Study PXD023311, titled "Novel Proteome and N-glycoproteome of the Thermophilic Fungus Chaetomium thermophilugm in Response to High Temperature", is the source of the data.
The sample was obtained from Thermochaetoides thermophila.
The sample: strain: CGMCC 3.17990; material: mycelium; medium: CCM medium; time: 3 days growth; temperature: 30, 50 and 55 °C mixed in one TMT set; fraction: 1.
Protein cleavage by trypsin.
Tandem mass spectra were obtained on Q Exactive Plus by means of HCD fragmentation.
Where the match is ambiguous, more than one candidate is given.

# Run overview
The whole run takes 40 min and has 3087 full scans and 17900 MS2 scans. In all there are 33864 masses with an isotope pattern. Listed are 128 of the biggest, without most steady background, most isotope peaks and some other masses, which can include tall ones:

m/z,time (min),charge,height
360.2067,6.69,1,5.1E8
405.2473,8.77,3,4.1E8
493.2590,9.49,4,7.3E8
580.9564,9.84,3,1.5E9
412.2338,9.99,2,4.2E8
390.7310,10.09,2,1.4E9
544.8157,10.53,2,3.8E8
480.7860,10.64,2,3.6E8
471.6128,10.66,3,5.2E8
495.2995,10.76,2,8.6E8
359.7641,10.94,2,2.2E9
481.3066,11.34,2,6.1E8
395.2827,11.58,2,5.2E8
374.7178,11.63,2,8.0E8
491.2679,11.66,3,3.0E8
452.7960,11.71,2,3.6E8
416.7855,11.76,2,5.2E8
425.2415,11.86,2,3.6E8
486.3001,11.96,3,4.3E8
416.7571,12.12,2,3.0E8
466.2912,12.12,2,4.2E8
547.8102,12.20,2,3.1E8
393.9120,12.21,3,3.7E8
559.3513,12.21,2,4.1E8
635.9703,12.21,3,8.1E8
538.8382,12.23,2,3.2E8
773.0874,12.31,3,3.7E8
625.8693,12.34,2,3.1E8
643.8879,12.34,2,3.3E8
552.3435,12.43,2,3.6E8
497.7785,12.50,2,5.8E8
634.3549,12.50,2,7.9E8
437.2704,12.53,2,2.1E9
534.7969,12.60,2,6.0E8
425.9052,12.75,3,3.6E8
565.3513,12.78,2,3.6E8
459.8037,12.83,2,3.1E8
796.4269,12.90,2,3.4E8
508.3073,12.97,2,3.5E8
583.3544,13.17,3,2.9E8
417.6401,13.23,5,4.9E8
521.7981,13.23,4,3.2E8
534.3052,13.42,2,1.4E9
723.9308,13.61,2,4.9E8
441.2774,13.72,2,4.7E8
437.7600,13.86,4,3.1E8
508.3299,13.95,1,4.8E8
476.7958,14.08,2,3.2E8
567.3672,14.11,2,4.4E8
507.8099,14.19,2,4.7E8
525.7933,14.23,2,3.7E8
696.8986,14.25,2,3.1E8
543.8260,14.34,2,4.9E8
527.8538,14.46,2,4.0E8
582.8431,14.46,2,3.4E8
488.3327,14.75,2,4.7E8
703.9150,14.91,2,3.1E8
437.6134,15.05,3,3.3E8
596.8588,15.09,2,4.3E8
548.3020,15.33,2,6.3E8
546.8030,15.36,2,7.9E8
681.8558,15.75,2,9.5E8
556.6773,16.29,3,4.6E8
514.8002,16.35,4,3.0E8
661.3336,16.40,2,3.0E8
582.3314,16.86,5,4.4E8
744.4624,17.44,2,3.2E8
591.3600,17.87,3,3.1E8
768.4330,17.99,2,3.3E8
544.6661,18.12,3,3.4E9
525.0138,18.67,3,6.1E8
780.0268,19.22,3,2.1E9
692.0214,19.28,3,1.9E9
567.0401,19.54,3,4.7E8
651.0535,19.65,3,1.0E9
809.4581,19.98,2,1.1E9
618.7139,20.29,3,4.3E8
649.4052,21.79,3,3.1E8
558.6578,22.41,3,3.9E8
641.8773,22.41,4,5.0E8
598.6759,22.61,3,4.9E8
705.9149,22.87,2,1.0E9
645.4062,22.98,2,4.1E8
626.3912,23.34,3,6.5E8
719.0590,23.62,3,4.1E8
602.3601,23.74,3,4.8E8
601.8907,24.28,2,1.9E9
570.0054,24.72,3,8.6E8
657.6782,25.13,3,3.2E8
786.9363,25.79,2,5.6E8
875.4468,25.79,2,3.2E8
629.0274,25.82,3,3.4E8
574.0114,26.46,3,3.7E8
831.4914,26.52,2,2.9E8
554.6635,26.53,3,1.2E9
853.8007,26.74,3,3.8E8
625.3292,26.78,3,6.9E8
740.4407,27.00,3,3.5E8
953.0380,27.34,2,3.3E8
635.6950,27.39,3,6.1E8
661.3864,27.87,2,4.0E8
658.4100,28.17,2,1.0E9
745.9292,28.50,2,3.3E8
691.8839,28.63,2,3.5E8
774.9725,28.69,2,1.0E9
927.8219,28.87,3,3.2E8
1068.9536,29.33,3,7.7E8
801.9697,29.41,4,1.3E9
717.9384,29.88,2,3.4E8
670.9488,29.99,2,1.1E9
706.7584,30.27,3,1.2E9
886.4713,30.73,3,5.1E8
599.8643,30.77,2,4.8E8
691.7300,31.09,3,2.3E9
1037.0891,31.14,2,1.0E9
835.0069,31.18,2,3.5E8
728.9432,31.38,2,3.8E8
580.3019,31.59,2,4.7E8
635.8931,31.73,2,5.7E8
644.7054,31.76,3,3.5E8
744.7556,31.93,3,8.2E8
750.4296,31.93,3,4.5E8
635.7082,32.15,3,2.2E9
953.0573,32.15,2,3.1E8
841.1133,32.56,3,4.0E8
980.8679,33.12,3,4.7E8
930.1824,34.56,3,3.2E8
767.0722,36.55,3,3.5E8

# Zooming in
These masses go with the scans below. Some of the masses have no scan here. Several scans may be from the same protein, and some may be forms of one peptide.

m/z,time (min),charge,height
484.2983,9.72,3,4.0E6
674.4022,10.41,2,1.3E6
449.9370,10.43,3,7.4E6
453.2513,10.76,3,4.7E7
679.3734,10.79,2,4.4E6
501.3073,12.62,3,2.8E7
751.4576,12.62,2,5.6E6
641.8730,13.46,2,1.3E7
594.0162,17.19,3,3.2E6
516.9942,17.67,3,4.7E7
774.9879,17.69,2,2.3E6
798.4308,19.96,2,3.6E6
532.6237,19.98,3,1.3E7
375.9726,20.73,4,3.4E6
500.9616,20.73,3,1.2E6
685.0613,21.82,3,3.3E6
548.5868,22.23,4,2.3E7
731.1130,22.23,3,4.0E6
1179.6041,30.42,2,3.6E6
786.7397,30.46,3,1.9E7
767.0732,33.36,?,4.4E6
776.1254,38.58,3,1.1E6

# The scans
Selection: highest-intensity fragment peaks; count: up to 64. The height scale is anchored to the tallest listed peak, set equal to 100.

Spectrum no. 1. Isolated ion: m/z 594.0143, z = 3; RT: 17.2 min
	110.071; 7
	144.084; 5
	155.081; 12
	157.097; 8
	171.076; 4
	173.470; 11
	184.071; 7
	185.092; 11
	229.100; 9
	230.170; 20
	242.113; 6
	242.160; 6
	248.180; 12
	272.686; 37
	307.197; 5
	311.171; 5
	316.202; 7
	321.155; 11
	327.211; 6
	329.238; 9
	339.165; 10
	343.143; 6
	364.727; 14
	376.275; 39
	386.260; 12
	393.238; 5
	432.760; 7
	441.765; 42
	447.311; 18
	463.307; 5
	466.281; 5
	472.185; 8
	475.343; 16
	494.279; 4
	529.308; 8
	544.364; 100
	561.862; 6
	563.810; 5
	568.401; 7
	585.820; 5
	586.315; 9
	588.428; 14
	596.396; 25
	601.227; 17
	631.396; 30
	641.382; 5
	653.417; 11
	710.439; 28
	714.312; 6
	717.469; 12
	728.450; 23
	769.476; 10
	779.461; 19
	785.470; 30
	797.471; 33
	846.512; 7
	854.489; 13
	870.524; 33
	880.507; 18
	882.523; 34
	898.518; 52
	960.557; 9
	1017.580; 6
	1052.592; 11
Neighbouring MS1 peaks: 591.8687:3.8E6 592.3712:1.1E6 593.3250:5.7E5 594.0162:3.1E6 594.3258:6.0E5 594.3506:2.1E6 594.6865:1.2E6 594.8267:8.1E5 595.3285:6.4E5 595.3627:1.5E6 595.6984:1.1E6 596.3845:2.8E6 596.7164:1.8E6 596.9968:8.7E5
Top candidate: (tmt)-VGPIGGSTPGPSPAK(tmt), almost certain
Protein: Uncharacterized protein (CTHT_0005880, G0RY93, Chaetomium thermophilum)
What each peak is:
| m/z | ion |
|---|---|
| 155.081 | GP internal |
| 157.097 | PS-28 internal |
| 185.092 | PS internal |
| 230.170 | intact tag |
| 242.113 | GPS internal |
| 272.686 | y3^2 |
| 307.197 | y4-18^2 |
| 316.202 | y4^2 |
| 329.238 | b1 |
| 339.165 | PGPS internal |
| 364.727 | y5^2 |
| 376.275 | y1 |
| 386.260 | b2 |
| 393.238 | y6^2 |
| 432.760 | y7-18^2 |
| 441.765 | y7^2 |
| 447.311 | y2 |
| 544.364 | y3 |
| 568.401 | a4 |
| 596.396 | b4 |
| 631.396 | y4 |
| 653.417 | b5 |
| 710.439 | b6 |
| 728.450 | y5 |
| 769.476 | a7 |
| 779.461 | b7-18 |
| 785.470 | y6 |
| 797.471 | b7 |
| 870.524 | a8 |
| 880.507 | b8-18 |
| 882.523 | y7 |
| 898.518 | b8 |
| 1052.592 | b10 |

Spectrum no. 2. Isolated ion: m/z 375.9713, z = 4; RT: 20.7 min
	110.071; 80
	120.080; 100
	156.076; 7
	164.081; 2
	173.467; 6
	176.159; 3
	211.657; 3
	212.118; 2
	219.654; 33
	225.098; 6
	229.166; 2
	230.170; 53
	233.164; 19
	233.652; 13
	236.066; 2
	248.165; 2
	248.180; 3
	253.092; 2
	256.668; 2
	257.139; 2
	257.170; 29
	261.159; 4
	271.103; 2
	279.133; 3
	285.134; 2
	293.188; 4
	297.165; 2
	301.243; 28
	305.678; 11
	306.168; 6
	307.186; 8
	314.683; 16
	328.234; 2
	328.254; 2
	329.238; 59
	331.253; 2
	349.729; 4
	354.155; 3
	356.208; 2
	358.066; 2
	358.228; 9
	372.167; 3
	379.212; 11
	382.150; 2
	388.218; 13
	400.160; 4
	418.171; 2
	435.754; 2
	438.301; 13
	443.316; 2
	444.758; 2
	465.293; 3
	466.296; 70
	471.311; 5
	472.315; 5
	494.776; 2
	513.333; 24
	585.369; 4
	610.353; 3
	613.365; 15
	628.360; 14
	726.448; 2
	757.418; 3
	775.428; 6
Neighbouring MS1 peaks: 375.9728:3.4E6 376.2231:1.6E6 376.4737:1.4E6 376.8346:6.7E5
Top candidate: (tmt)-VHFIFN(deam)HK(tmt), almost certain
Protein: Calnexin-like protein (CTHT_0053590, G0SBH4, Chaetomium thermophilum)
What each peak is:
| m/z | ion |
|---|---|
| 110.071 | immonium H |
| 120.080 | immonium F |
| 225.098 | N(deam)H-28 internal |
| 230.170 | intact tag |
| 233.164 | FI-28 internal |
| 233.652 | b2^2 |
| 253.092 | N(deam)H internal |
| 257.139 | HF-28 internal |
| 257.170 | y2^2 |
| 261.159 | FI internal |
| 285.134 | HF internal |
| 301.243 | a1 |
| 306.168 | y3-17^2 |
| 307.186 | b3^2 |
| 314.683 | y3^2 |
| 329.238 | b1 |
| 388.218 | y4^2 |
| 400.160 | FN(deam)H internal |
| 438.301 | a2 |
| 444.758 | y5^2 |
| 466.296 | b2 |
| 494.776 | b6^2 |
| 513.333 | y2 |
| 585.369 | a3 |
| 610.353 | y3-18 |
| 613.365 | b3 |
| 628.360 | y3 |
| 726.448 | b4 |
| 757.418 | y4-18 |
| 775.428 | y4 |

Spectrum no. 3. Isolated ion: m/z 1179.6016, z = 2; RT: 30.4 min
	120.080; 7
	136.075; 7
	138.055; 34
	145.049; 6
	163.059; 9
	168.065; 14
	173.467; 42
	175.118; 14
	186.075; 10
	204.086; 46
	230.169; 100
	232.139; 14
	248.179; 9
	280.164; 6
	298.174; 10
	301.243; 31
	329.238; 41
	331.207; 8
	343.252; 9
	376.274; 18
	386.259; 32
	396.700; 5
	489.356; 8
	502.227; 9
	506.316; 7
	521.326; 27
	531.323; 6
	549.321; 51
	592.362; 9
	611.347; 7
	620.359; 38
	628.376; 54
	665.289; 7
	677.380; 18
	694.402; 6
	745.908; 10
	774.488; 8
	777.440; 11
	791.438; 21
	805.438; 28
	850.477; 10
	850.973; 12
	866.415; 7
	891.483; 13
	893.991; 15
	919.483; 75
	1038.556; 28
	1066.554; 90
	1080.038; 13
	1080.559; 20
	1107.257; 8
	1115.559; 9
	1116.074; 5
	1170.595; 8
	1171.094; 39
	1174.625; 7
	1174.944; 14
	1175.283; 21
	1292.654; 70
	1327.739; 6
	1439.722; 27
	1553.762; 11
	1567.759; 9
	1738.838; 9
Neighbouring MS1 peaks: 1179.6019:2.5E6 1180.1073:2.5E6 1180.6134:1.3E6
Top candidate: (tmt)-VGYAGQNFPEFQYPSIVGR, almost certain
Protein: Actin-related protein 2 (CTHT_0041870, G0SAD3, Chaetomium thermophilum)
What each peak is:
| m/z | ion |
|---|---|
| 120.080 | immonium F |
| 136.075 | immonium Y |
| 175.118 | y1 |
| 230.169 | intact tag |
| 232.139 | y2 |
| 280.164 | PSI-18 internal |
| 298.174 | PSI internal |
| 301.243 | a1 |
| 329.238 | b1 |
| 331.207 | y3 |
| 386.259 | b2 |
| 502.227 | PEFQ internal |
| 521.326 | a3 |
| 531.323 | y5 |
| 549.321 | b3 |
| 592.362 | a4 |
| 611.347 | y6-17 |
| 620.359 | b4 |
| 628.376 | y6 |
| 665.289 | PEFQY internal |
| 677.380 | b5 |
| 777.440 | a6 |
| 791.438 | y7 |
| 805.438 | b6 |
| 891.483 | a7 |
| 919.483 | b7 |
| 1038.556 | a8 |
| 1066.554 | b8 |
| 1170.595 | precursor-18^2 |
| 1171.094 | precursor-17^2 |
| 1292.654 | b10 |
| 1439.722 | b11 |
| 1553.762 | y13 |
| 1567.759 | b12 |
| 1738.838 | y15 |

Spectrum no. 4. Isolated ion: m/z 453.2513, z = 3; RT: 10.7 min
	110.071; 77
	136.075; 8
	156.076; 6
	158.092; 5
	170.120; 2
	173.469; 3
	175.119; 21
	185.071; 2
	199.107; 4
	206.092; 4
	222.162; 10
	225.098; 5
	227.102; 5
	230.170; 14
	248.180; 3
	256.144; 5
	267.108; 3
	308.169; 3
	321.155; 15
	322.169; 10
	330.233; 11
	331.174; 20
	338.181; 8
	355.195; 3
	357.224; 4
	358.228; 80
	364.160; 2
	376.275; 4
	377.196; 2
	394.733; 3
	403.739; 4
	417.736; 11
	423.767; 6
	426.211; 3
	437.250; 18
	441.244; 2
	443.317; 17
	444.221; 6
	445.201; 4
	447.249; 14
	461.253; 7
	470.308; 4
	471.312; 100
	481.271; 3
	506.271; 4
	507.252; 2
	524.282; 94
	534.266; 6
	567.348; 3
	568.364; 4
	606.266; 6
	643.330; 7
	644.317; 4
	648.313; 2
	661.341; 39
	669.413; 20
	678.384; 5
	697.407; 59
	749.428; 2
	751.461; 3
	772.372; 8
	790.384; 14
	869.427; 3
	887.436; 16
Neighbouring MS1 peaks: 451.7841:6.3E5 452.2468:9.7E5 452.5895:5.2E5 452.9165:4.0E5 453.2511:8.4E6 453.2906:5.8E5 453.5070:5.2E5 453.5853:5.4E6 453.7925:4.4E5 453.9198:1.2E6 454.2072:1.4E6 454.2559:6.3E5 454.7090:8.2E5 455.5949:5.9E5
Top candidate: (tmt)-QIPEHSVYR, almost certain
Protein: NADH-ubiquinone oxidoreductase-like protein (CTHT_0029890, G0S8H4, Chaetomium thermophilum)
What each peak is:
| m/z | ion |
|---|---|
| 110.071 | immonium H |
| 136.075 | immonium Y |
| 158.092 | y1-17 |
| 175.119 | y1 |
| 199.107 | PE-28 internal |
| 225.098 | HS internal |
| 227.102 | PE internal |
| 230.170 | intact tag |
| 267.108 | EH internal |
| 321.155 | y2-17 |
| 322.169 | y5-18^2 |
| 330.233 | a1 |
| 331.174 | y5^2 |
| 338.181 | y2 |
| 358.228 | b1 |
| 364.160 | PEH internal |
| 417.736 | b5^2 |
| 437.250 | y3 |
| 443.317 | a2 |
| 444.221 | y7^2 |
| 447.249 | precursor-18^3 |
| 461.253 | b6^2 |
| 471.312 | b2 |
| 506.271 | y4-18 |
| 507.252 | y4-17 |
| 524.282 | y4 |
| 568.364 | b3 |
| 643.330 | y5-18 |
| 644.317 | y5-17 |
| 661.341 | y5 |
| 669.413 | a4 |
| 697.407 | b4 |
| 772.372 | y6-18 |
| 790.384 | y6 |
| 869.427 | y7-18 |
| 887.436 | y7 |

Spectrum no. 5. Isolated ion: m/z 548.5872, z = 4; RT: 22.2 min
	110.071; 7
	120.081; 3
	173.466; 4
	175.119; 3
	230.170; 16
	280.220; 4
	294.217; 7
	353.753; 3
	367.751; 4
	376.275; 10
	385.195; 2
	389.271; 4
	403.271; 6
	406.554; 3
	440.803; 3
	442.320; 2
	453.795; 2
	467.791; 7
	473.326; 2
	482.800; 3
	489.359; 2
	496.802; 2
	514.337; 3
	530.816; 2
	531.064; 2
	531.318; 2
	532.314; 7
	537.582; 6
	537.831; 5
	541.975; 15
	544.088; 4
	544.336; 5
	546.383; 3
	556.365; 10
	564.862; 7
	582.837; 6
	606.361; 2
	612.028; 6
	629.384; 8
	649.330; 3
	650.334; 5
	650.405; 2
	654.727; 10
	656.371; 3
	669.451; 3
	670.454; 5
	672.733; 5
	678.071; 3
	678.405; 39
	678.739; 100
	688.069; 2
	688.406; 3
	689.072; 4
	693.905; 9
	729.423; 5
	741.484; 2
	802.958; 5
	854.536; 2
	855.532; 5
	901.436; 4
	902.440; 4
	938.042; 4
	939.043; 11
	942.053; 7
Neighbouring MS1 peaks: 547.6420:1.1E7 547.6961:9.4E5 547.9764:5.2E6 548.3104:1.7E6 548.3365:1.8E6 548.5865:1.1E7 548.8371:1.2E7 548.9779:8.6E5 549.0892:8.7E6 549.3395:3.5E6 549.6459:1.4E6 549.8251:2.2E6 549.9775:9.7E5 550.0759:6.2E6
Top candidate: (tmt)-K(tmt)FAEETFFK(tmt)K(tmt), almost certain
Protein: Calnexin-like protein (CTHT_0053590, G0SBH4, Chaetomium thermophilum)
What each peak is:
| m/z | ion |
|---|---|
| 120.081 | immonium F |
| 230.170 | intact tag |
| 294.217 | b1^2 |
| 367.751 | b2^2 |
| 376.275 | y1 |
| 403.271 | b3^2 |
| 440.803 | y3^2 |
| 467.791 | b4^2 |
| 514.337 | y4^2 |
| 532.314 | b5^2 |
| 544.088 | precursor-18^4 |
| 544.336 | precursor-17^4 |
| 564.862 | y5^2 |
| 582.837 | b6^2 |
| 629.384 | y6^2 |
| 656.371 | b7^2 |
| 693.905 | y7^2 |
| 729.423 | y8^2 |
| 802.958 | y9^2 |

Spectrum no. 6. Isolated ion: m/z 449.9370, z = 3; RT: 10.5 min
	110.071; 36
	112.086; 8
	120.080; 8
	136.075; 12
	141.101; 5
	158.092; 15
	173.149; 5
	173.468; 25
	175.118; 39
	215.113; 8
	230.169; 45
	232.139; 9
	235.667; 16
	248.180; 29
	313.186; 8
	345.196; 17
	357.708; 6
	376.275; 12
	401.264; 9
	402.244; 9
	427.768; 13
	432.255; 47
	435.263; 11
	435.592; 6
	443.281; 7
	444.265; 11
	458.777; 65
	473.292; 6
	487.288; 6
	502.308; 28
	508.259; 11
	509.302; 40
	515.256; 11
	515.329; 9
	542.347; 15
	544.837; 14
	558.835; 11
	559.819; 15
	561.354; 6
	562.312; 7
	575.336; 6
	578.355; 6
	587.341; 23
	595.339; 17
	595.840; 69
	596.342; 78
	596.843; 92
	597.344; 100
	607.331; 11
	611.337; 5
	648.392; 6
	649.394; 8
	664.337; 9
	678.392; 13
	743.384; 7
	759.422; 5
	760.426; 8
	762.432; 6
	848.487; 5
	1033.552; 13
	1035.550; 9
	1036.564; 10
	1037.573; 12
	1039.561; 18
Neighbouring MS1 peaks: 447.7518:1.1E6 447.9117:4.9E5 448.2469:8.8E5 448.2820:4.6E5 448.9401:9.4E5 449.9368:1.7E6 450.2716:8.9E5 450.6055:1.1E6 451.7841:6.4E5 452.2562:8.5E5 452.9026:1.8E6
Top candidate: (tmt)-DVK(tmt)DTVGR, highly likely
Protein: NADH-ubiquinone oxidoreductase-like protein (CTHT_0029890, G0S8H4, Chaetomium thermophilum)
What each peak is:
| m/z | ion |
|---|---|
| 112.086 | immonium R-17 |
| 158.092 | y1-17 |
| 175.118 | y1 |
| 215.113 | y2-17 |
| 230.169 | intact tag |
| 232.139 | y2 |
| 345.196 | b1 |
| 401.264 | b3^2 |
| 432.255 | y4 |
| 444.265 | b2 |
| 458.777 | b4^2 |
| 502.308 | y7^2 |
| 509.302 | b5^2 |
| 558.835 | b6^2 |
| 587.341 | b7^2 |

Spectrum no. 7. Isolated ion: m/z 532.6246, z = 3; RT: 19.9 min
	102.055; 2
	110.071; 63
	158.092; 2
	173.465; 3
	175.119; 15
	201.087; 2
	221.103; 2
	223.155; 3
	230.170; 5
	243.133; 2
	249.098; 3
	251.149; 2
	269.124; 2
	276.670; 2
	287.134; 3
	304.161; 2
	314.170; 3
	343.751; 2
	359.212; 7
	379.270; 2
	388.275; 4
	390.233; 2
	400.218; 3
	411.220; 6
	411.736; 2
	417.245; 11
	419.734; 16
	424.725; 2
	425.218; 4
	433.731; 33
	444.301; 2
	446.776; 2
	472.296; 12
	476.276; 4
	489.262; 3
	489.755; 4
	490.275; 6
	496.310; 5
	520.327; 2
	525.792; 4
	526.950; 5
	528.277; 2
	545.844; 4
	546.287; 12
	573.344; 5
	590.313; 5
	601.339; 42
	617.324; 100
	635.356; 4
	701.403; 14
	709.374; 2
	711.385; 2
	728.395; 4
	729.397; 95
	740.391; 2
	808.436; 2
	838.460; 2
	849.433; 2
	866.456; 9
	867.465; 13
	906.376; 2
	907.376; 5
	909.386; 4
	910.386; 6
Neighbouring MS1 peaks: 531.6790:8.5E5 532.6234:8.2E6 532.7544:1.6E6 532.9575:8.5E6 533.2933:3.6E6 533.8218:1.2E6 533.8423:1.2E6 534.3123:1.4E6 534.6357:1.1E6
Top candidate: (tmt)-ELEQHIAELER, almost certain
Protein: Aldo-keto reductase-like protein (CTHT_0071880, G0SFR8, Chaetomium thermophilum)
What each peak is:
| m/z | ion |
|---|---|
| 102.055 | immonium E |
| 110.071 | immonium H |
| 158.092 | y1-17 |
| 175.119 | y1 |
| 201.087 | AE internal |
| 223.155 | HI-28 internal |
| 230.170 | intact tag |
| 243.133 | LE internal |
| 251.149 | HI internal |
| 287.134 | y2-17 |
| 304.161 | y2 |
| 314.170 | IAE internal |
| 359.212 | b1 |
| 400.218 | y3-17 |
| 417.245 | y3 |
| 424.725 | b5-18^2 |
| 425.218 | b5-17^2 |
| 433.731 | b5^2 |
| 444.301 | a2 |
| 472.296 | b2 |
| 489.262 | y8-18^2 |
| 489.755 | y8-17^2 |
| 490.275 | b6^2 |
| 525.792 | b7^2 |
| 526.950 | precursor-17^3 |
| 528.277 | y4-18 |
| 546.287 | y4 |
| 573.344 | a3 |
| 590.313 | b8^2 |
| 601.339 | b3 |
| 617.324 | y5 |
| 701.403 | a4 |
| 729.397 | b4 |
| 838.460 | a5 |
| 849.433 | b5-17 |
| 866.456 | b5 |
| 867.465 | y7 |

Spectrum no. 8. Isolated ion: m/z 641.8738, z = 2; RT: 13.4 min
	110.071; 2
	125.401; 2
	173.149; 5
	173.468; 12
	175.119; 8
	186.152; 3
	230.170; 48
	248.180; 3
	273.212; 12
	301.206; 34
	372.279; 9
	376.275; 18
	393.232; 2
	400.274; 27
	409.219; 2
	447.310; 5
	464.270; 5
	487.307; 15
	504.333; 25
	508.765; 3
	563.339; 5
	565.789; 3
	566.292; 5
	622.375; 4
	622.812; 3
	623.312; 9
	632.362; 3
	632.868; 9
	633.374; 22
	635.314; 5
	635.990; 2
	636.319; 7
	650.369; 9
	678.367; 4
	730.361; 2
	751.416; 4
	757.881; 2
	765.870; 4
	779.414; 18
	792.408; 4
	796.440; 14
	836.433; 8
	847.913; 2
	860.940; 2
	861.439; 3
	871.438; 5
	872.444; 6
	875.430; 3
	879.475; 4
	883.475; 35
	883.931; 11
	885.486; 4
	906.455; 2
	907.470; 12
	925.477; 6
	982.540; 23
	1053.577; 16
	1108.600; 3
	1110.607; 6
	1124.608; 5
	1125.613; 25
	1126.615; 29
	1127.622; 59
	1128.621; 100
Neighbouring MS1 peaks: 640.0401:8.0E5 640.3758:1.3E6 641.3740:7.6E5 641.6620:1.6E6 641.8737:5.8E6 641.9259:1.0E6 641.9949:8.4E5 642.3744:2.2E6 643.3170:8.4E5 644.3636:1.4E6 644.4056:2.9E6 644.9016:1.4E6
Top candidate: (tmt)-AVSYEGAK(tmt), almost certain
Protein: Aldo-keto reductase-like protein (CTHT_0071880, G0SFR8, Chaetomium thermophilum)
What each peak is:
| m/z | ion |
|---|---|
| 230.170 | intact tag |
| 273.212 | a1 |
| 301.206 | b1 |
| 372.279 | a2 |
| 376.275 | y1 |
| 400.274 | b2 |
| 447.310 | y2 |
| 487.307 | b3 |
| 504.333 | y3 |
| 622.375 | a4 |
| 632.362 | b4-18 |
| 632.868 | precursor-18^2 |
| 633.374 | y4 |
| 650.369 | b4 |
| 751.416 | a5 |
| 779.414 | b5 |
| 796.440 | y5 |
| 836.433 | b6 |
| 879.475 | a7 |
| 883.475 | y6 |
| 907.470 | b7 |
| 982.540 | y7 |

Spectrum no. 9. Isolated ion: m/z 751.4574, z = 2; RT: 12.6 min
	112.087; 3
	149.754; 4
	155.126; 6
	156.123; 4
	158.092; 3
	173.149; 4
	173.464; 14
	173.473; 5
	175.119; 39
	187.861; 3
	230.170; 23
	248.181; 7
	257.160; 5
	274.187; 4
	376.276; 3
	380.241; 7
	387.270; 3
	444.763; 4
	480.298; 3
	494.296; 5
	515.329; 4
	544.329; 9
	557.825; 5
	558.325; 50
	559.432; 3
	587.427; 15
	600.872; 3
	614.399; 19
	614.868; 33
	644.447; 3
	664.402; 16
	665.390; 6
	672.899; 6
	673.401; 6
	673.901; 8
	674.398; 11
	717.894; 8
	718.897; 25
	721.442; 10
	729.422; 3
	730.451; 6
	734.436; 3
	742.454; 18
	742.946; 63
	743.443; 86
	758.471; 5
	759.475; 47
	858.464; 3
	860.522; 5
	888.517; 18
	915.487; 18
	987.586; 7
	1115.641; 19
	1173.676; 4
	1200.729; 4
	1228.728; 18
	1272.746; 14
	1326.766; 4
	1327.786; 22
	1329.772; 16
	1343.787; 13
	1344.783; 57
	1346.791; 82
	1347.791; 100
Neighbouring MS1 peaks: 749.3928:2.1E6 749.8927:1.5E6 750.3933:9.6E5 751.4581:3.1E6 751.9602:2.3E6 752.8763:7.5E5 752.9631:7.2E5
Top candidate: (tmt)-K(tmt)GDEVQIVR, almost certain
Protein: 60S ribosomal protein L26-like protein (CTHT_0007360, G0RYN9, Chaetomium thermophilum)
What each peak is:
| m/z | ion |
|---|---|
| 112.087 | immonium R-17 |
| 158.092 | y1-17 |
| 175.119 | y1 |
| 230.170 | intact tag |
| 257.160 | y2-17 |
| 274.187 | y2 |
| 387.270 | y3 |
| 444.763 | b4^2 |
| 494.296 | b5^2 |
| 515.329 | y4 |
| 558.325 | b6^2 |
| 559.432 | a1 |
| 587.427 | b1 |
| 614.399 | y5 |
| 614.868 | b7^2 |
| 644.447 | b2 |
| 664.402 | b8^2 |
| 742.454 | precursor-18^2 |
| 742.946 | precursor-17^2 |
| 743.443 | y6 |
| 759.475 | b3 |
| 858.464 | y7 |
| 860.522 | a4 |
| 888.517 | b4 |
| 915.487 | y8 |
| 987.586 | b5 |
| 1115.641 | b6 |
| 1200.729 | a7 |
| 1228.728 | b7 |
| 1327.786 | b8 |

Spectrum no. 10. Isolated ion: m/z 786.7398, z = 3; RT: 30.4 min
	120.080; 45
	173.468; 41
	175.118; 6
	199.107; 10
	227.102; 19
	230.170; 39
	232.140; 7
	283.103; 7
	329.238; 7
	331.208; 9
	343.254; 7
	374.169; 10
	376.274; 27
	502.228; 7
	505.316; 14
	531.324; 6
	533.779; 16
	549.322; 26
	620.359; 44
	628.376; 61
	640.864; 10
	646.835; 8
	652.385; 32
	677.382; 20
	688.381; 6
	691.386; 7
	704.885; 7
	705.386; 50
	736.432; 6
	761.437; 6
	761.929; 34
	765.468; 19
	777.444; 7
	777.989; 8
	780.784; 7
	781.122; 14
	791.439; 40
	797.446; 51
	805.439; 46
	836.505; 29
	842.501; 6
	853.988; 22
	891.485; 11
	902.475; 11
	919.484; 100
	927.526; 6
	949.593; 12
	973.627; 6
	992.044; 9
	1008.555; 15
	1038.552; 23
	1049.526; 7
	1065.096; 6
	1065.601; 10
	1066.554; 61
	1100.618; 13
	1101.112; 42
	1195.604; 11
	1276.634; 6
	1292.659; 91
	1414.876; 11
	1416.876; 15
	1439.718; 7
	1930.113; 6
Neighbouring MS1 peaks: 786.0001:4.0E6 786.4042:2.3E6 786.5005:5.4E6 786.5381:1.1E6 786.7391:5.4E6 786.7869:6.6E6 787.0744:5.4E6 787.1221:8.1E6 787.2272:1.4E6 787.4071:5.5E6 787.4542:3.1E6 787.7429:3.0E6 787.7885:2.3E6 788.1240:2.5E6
The same neutral mass as scan 3, in a different charge state and at about the same time. The peaks in common include that scan's b8, b11, y1, y2, y3, y5, y6 and y7.
Top candidate: (tmt)-VGYAGQNFPEFQYPSIVGR, almost certain
Protein: Actin-related protein 2 (CTHT_0041870, G0SAD3, Chaetomium thermophilum)
What each peak is:
| m/z | ion |
|---|---|
| 120.080 | immonium F |
| 175.118 | y1 |
| 199.107 | PE-28 internal |
| 227.102 | PE internal |
| 230.170 | intact tag |
| 232.140 | y2 |
| 329.238 | b1 |
| 331.208 | y3 |
| 374.169 | FPE internal |
| 502.228 | PEFQ internal |
| 531.324 | y5 |
| 549.322 | b3 |
| 620.359 | b4 |
| 628.376 | y6 |
| 646.835 | y11^2 |
| 677.382 | b5 |
| 777.444 | a6 |
| 791.439 | y7 |
| 805.439 | b6 |
| 891.485 | a7 |
| 902.475 | y8-17 |
| 919.484 | b7 |
| 1038.552 | a8 |
| 1049.526 | b8-17 |
| 1066.554 | b8 |
| 1195.604 | y10 |
| 1439.718 | b11 |

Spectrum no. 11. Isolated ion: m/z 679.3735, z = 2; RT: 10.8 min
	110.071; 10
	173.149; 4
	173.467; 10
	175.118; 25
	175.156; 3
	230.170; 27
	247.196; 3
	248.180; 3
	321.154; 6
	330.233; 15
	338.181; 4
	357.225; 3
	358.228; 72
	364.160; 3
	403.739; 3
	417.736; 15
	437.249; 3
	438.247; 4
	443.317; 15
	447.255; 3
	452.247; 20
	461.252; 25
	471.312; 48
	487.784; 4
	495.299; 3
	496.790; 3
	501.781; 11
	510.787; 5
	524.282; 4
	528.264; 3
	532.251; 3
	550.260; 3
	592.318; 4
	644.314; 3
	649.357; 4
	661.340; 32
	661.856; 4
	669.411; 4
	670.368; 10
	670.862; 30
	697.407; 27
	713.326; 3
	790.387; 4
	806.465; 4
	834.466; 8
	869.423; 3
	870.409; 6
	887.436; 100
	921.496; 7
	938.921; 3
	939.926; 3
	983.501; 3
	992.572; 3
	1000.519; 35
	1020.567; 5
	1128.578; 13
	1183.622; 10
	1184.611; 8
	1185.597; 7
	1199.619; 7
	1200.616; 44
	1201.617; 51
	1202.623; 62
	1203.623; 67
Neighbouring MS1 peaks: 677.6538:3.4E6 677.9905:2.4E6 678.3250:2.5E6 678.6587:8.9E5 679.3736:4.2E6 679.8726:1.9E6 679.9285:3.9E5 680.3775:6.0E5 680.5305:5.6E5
The same neutral mass as scan 4, at another charge and at about the same time. Recurring here: scan 4's b6^2, y1, y2, y3, y4, y5, y6 and y7.
Top candidate: (tmt)-QIPEHSVYR, almost certain
Protein: NADH-ubiquinone oxidoreductase-like protein (CTHT_0029890, G0S8H4, Chaetomium thermophilum)
What each peak is:
| m/z | ion |
|---|---|
| 110.071 | immonium H |
| 175.118 | y1 |
| 230.170 | intact tag |
| 321.154 | y2-17 |
| 330.233 | a1 |
| 338.181 | y2 |
| 358.228 | b1 |
| 364.160 | PEH internal |
| 417.736 | b5^2 |
| 437.249 | y3 |
| 443.317 | a2 |
| 452.247 | b6-18^2 |
| 461.252 | b6^2 |
| 471.312 | b2 |
| 501.781 | b7-18^2 |
| 510.787 | b7^2 |
| 524.282 | y4 |
| 550.260 | PEHSV internal |
| 592.318 | b8^2 |
| 644.314 | y5-17 |
| 661.340 | y5 |
| 669.411 | a4 |
| 670.368 | precursor-18^2 |
| 670.862 | precursor-17^2 |
| 697.407 | b4 |
| 713.326 | PEHSVY internal |
| 790.387 | y6 |
| 806.465 | a5 |
| 834.466 | b5 |
| 869.423 | y7-18 |
| 870.409 | y7-17 |
| 887.436 | y7 |
| 921.496 | b6 |
| 983.501 | y8-17 |
| 992.572 | a7 |
| 1000.519 | y8 |
| 1020.567 | b7 |
| 1183.622 | b8 |

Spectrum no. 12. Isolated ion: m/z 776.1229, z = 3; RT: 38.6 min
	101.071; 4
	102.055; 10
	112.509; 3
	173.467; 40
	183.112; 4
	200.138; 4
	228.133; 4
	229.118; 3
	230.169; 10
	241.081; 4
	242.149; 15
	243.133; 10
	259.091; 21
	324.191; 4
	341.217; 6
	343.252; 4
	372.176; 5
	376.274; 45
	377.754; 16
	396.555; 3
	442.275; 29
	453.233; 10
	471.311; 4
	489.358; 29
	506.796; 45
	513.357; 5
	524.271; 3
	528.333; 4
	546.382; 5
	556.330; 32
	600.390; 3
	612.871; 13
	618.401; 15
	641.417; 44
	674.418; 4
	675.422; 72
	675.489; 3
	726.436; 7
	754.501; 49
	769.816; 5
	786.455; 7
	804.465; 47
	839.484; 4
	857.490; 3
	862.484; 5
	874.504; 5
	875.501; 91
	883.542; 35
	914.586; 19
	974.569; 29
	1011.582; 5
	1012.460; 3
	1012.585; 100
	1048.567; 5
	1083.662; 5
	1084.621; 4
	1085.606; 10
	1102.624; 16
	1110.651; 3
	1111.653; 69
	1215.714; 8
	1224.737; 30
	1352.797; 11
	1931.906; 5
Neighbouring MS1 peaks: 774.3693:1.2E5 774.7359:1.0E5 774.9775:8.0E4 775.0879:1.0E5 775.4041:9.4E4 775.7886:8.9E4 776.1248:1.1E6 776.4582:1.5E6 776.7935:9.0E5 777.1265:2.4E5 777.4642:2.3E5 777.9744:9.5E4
Top candidate: (tmt)-IGAGLIEEVIQVAEGELK(tmt), almost certain
Protein: NADH-ubiquinone oxidoreductase-like protein (CTHT_0029890, G0S8H4, Chaetomium thermophilum)
What each peak is:
| m/z | ion |
|---|---|
| 101.071 | immonium Q |
| 102.055 | immonium E |
| 200.138 | QV-28 internal |
| 228.133 | QV internal |
| 229.118 | EV internal |
| 230.169 | intact tag |
| 241.081 | EE-18 internal |
| 242.149 | IQ internal |
| 243.133 | IE internal |
| 259.091 | EE internal |
| 341.217 | VIQ internal |
| 343.252 | b1 |
| 372.176 | IEE internal |
| 376.274 | y1 |
| 471.311 | b3 |
| 489.358 | y2 |
| 528.333 | b4 |
| 600.390 | y3-18 |
| 618.401 | y3 |
| 641.417 | b5 |
| 675.422 | y4 |
| 754.501 | b6 |
| 786.455 | y5-18 |
| 804.465 | y5 |
| 857.490 | y6-18 |
| 875.501 | y6 |
| 883.542 | b7 |
| 974.569 | y7 |
| 1012.585 | b8 |
| 1083.662 | a9 |
| 1084.621 | y8-18 |
| 1085.606 | y8-17 |
| 1102.624 | y8 |
| 1111.653 | b9 |
| 1215.714 | y9 |
| 1224.737 | b10 |
| 1352.797 | b11 |

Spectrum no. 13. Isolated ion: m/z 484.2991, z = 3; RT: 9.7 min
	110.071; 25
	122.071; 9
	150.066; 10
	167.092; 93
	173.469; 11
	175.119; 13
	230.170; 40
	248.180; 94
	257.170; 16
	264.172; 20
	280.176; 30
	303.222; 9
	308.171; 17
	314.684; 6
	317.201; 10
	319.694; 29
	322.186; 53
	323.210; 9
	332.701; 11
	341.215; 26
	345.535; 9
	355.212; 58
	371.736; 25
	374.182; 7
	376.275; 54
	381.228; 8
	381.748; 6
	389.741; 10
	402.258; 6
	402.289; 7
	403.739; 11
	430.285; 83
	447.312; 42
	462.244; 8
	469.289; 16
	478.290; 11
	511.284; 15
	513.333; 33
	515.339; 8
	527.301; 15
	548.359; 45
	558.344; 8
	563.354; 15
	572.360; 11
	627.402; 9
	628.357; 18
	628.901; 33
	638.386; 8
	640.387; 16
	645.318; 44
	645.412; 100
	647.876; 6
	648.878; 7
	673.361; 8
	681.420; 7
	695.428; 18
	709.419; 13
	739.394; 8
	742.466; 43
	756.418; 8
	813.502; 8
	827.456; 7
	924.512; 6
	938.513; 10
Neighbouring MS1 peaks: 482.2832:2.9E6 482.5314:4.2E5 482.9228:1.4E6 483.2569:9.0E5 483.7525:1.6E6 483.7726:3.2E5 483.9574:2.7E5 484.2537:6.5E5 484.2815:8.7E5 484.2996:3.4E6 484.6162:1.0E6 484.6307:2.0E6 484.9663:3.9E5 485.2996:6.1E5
Top candidate: (tmt)-H(cam)LTAPPTAK(tmt), more likely than not
Protein: Calnexin-like protein (CTHT_0053590, G0SBH4, Chaetomium thermophilum), if the peptide is right
What each peak is:
| m/z | ion |
|---|---|
| 110.071 | immonium H |
| 230.170 | intact tag |
| 319.694 | b3^2 |
| 323.210 | y4^2 |
| 355.212 | b4^2 |
| 371.736 | y5^2 |
| 376.275 | y1 |
| 403.739 | b5^2 |
| 430.285 | y2-17 |
| 447.312 | y2 |
| 478.290 | precursor-18^3 |
| 548.359 | y3 |
| 627.402 | y4-18 |
| 638.386 | b3 |
| 645.412 | y4 |
| 681.420 | a4 |
| 709.419 | b4 |
| 742.466 | y5 |
| 813.502 | y6 |

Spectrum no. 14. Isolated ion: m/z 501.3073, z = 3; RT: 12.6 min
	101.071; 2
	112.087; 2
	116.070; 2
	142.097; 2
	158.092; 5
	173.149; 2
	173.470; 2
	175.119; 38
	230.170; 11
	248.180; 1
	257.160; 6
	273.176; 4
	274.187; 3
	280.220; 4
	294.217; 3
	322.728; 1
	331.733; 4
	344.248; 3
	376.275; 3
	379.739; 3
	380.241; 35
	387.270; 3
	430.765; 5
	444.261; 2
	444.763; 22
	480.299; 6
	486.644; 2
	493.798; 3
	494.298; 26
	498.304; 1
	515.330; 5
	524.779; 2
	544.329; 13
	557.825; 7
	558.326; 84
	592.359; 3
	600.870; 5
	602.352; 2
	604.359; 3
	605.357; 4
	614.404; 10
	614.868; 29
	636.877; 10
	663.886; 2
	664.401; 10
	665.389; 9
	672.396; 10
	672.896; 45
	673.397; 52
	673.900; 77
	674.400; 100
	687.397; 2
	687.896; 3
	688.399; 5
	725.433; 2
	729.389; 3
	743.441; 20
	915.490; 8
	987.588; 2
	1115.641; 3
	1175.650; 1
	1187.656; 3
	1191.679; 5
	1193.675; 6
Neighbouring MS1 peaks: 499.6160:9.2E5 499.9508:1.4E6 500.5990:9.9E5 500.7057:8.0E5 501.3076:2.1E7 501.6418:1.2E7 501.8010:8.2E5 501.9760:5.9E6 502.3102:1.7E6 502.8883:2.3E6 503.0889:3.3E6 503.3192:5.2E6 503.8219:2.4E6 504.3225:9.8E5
Same neutral mass as scan 9, in a different charge state and at about the same time. Recurring here: that scan's b8^2, y1, y2, y3, y4, y5, y6 and y8.
Top candidate: (tmt)-K(tmt)GDEVQIVR, almost certain
Protein: 60S ribosomal protein L26-like protein (CTHT_0007360, G0RYN9, Chaetomium thermophilum)
What each peak is:
| m/z | ion |
|---|---|
| 101.071 | immonium Q |
| 112.087 | immonium R-17 |
| 158.092 | y1-17 |
| 175.119 | y1 |
| 230.170 | intact tag |
| 257.160 | y2-17 |
| 274.187 | y2 |
| 294.217 | b1^2 |
| 322.728 | b2^2 |
| 380.241 | b3^2 |
| 387.270 | y3 |
| 444.763 | b4^2 |
| 494.298 | b5^2 |
| 498.304 | y4-17 |
| 515.330 | y4 |
| 558.326 | b6^2 |
| 614.404 | y5 |
| 614.868 | b7^2 |
| 664.401 | b8^2 |
| 725.433 | y6-18 |
| 743.441 | y6 |
| 915.490 | y8 |
| 987.588 | b5 |
| 1115.641 | b6 |

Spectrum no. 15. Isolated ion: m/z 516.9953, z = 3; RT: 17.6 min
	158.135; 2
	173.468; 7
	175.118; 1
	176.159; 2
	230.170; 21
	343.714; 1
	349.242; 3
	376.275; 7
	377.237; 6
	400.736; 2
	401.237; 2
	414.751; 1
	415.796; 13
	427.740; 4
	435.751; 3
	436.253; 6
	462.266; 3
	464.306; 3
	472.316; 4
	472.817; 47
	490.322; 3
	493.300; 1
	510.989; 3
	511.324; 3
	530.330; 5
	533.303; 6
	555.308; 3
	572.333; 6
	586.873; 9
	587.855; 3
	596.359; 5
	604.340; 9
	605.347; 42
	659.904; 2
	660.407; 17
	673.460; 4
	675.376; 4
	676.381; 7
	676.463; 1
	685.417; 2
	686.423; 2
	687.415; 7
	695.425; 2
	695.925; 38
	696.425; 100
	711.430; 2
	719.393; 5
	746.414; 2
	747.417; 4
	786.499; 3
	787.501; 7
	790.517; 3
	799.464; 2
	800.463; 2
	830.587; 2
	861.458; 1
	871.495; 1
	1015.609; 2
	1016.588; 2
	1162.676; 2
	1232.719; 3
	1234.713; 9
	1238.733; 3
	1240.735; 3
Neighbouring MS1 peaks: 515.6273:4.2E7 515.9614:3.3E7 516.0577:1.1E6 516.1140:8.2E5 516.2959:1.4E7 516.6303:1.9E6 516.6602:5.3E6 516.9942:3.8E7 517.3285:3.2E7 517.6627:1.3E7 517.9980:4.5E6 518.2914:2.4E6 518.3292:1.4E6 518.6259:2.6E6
Top candidate: (tmt)-FLDNPK(tmt)K(tmt), almost certain
Protein: Calnexin-like protein (CTHT_0053590, G0SBH4, Chaetomium thermophilum)
What each peak is:
| m/z | ion |
|---|---|
| 230.170 | intact tag |
| 349.242 | a1 |
| 376.275 | y1 |
| 377.237 | b1 |
| 415.796 | y3^2 |
| 464.306 | y4-17^2 |
| 472.316 | b2-18 |
| 472.817 | y4^2 |
| 490.322 | b2 |
| 510.989 | precursor-18^3 |
| 511.324 | precursor-17^3 |
| 530.330 | y5^2 |
| 586.873 | y6^2 |
| 605.347 | b3 |
| 719.393 | b4 |
| 830.587 | y3 |

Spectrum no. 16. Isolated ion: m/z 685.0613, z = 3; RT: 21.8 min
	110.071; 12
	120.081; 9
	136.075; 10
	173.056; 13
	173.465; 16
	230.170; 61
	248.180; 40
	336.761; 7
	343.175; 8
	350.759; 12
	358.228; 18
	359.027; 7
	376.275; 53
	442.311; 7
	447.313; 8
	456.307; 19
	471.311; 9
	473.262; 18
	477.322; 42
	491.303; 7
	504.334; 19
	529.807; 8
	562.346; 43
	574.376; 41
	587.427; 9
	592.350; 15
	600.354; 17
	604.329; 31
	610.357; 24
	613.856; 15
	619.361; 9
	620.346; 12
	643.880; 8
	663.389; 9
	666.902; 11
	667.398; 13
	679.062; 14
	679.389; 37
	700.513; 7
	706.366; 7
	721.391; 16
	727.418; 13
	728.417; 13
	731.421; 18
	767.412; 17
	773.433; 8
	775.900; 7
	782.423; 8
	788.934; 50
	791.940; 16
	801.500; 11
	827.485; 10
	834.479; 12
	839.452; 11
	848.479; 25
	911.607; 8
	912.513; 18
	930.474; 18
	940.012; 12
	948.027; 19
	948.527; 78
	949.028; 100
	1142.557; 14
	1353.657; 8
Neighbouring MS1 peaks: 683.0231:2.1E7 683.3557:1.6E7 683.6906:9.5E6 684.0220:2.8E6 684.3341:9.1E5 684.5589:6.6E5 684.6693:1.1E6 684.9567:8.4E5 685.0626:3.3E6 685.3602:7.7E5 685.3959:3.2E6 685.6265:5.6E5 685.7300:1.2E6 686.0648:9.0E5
Top candidate: (tmt)-K(tmt)IPNPDYFEDK(tmt), highly likely
Protein: Calnexin-like protein (CTHT_0053590, G0SBH4, Chaetomium thermophilum)
What each peak is:
| m/z | ion |
|---|---|
| 120.081 | immonium F |
| 136.075 | immonium Y |
| 230.170 | intact tag |
| 350.759 | b2^2 |
| 376.275 | y1 |
| 456.307 | b4^2 |
| 491.303 | y2 |
| 562.346 | b6^2 |
| 587.427 | b1 |
| 620.346 | y3 |
| 643.880 | b7^2 |
| 700.513 | b2 |
| 767.412 | y4 |
| 839.452 | b10^2 |
| 911.607 | b4 |
| 930.474 | y5 |
| 1142.557 | y7 |
| 1353.657 | y9 |

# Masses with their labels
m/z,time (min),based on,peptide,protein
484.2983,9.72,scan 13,(tmt)-H(cam)LTAPPTAK(tmt) (uncertain),"Calnexin-like protein (G0SBH4), if the peptide is right"
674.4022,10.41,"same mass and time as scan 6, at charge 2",(tmt)-DVK(tmt)DTVGR,NADH-ubiquinone oxidoreductase-like protein (G0S8H4)
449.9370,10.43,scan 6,(tmt)-DVK(tmt)DTVGR,NADH-ubiquinone oxidoreductase-like protein (G0S8H4)
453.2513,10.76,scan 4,(tmt)-QIPEHSVYR,NADH-ubiquinone oxidoreductase-like protein (G0S8H4)
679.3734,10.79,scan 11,(tmt)-QIPEHSVYR,NADH-ubiquinone oxidoreductase-like protein (G0S8H4)
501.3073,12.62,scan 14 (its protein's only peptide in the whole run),(tmt)-K(tmt)GDEVQIVR,60S ribosomal protein L26-like protein (G0RYN9) (rests on one peptide)
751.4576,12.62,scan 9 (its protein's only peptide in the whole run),(tmt)-K(tmt)GDEVQIVR,60S ribosomal protein L26-like protein (G0RYN9) (rests on one peptide)
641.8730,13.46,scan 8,(tmt)-AVSYEGAK(tmt),Aldo-keto reductase-like protein (G0SFR8)
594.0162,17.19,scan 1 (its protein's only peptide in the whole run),(tmt)-VGPIGGSTPGPSPAK(tmt),Uncharacterized protein (G0RY93) (rests on one peptide)
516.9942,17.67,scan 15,(tmt)-FLDNPK(tmt)K(tmt),Calnexin-like protein (G0SBH4)
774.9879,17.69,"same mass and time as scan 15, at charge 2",(tmt)-FLDNPK(tmt)K(tmt),Calnexin-like protein (G0SBH4)
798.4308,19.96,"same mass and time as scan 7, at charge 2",(tmt)-ELEQHIAELER,Aldo-keto reductase-like protein (G0SFR8)
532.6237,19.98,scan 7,(tmt)-ELEQHIAELER,Aldo-keto reductase-like protein (G0SFR8)
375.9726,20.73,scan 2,(tmt)-VHFIFN(deam)HK(tmt),Calnexin-like protein (G0SBH4)
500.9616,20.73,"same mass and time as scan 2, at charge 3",(tmt)-VHFIFN(deam)HK(tmt),Calnexin-like protein (G0SBH4)
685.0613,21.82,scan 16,(tmt)-K(tmt)IPNPDYFEDK(tmt),Calnexin-like protein (G0SBH4)
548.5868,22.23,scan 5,(tmt)-K(tmt)FAEETFFK(tmt)K(tmt),Calnexin-like protein (G0SBH4)
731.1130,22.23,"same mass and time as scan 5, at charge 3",(tmt)-K(tmt)FAEETFFK(tmt)K(tmt),Calnexin-like protein (G0SBH4)
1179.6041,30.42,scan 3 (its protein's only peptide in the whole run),(tmt)-VGYAGQNFPEFQYPSIVGR,Actin-related protein 2 (G0SAD3) (rests on one peptide)
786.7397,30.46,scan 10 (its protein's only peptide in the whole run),(tmt)-VGYAGQNFPEFQYPSIVGR,Actin-related protein 2 (G0SAD3) (rests on one peptide)
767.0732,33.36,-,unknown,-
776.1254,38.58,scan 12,(tmt)-IGAGLIEEVIQVAEGELK(tmt),NADH-ubiquinone oxidoreductase-like protein (G0S8H4)

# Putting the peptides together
- Scans 2, 5, 15 and 16: 4 peptides of Calnexin-like protein (CTHT_0053590, G0SBH4, Chaetomium thermophilum). These scans cover residues 193-200, 390-400, 438-447 and 474-480 of its 575 residues. Scan 13 may belong here too.
- Scans 4, 6, 11 and 12: 3 peptides of NADH-ubiquinone oxidoreductase-like protein (CTHT_0029890, G0S8H4, Chaetomium thermophilum). These scans cover residues 62-70, 186-193 and 214-231 of its 261 residues.
- Scans 7 and 8: 2 peptides of Aldo-keto reductase-like protein (CTHT_0071880, G0SFR8, Chaetomium thermophilum). These scans cover residues 84-91 and 152-162 of its 291 residues.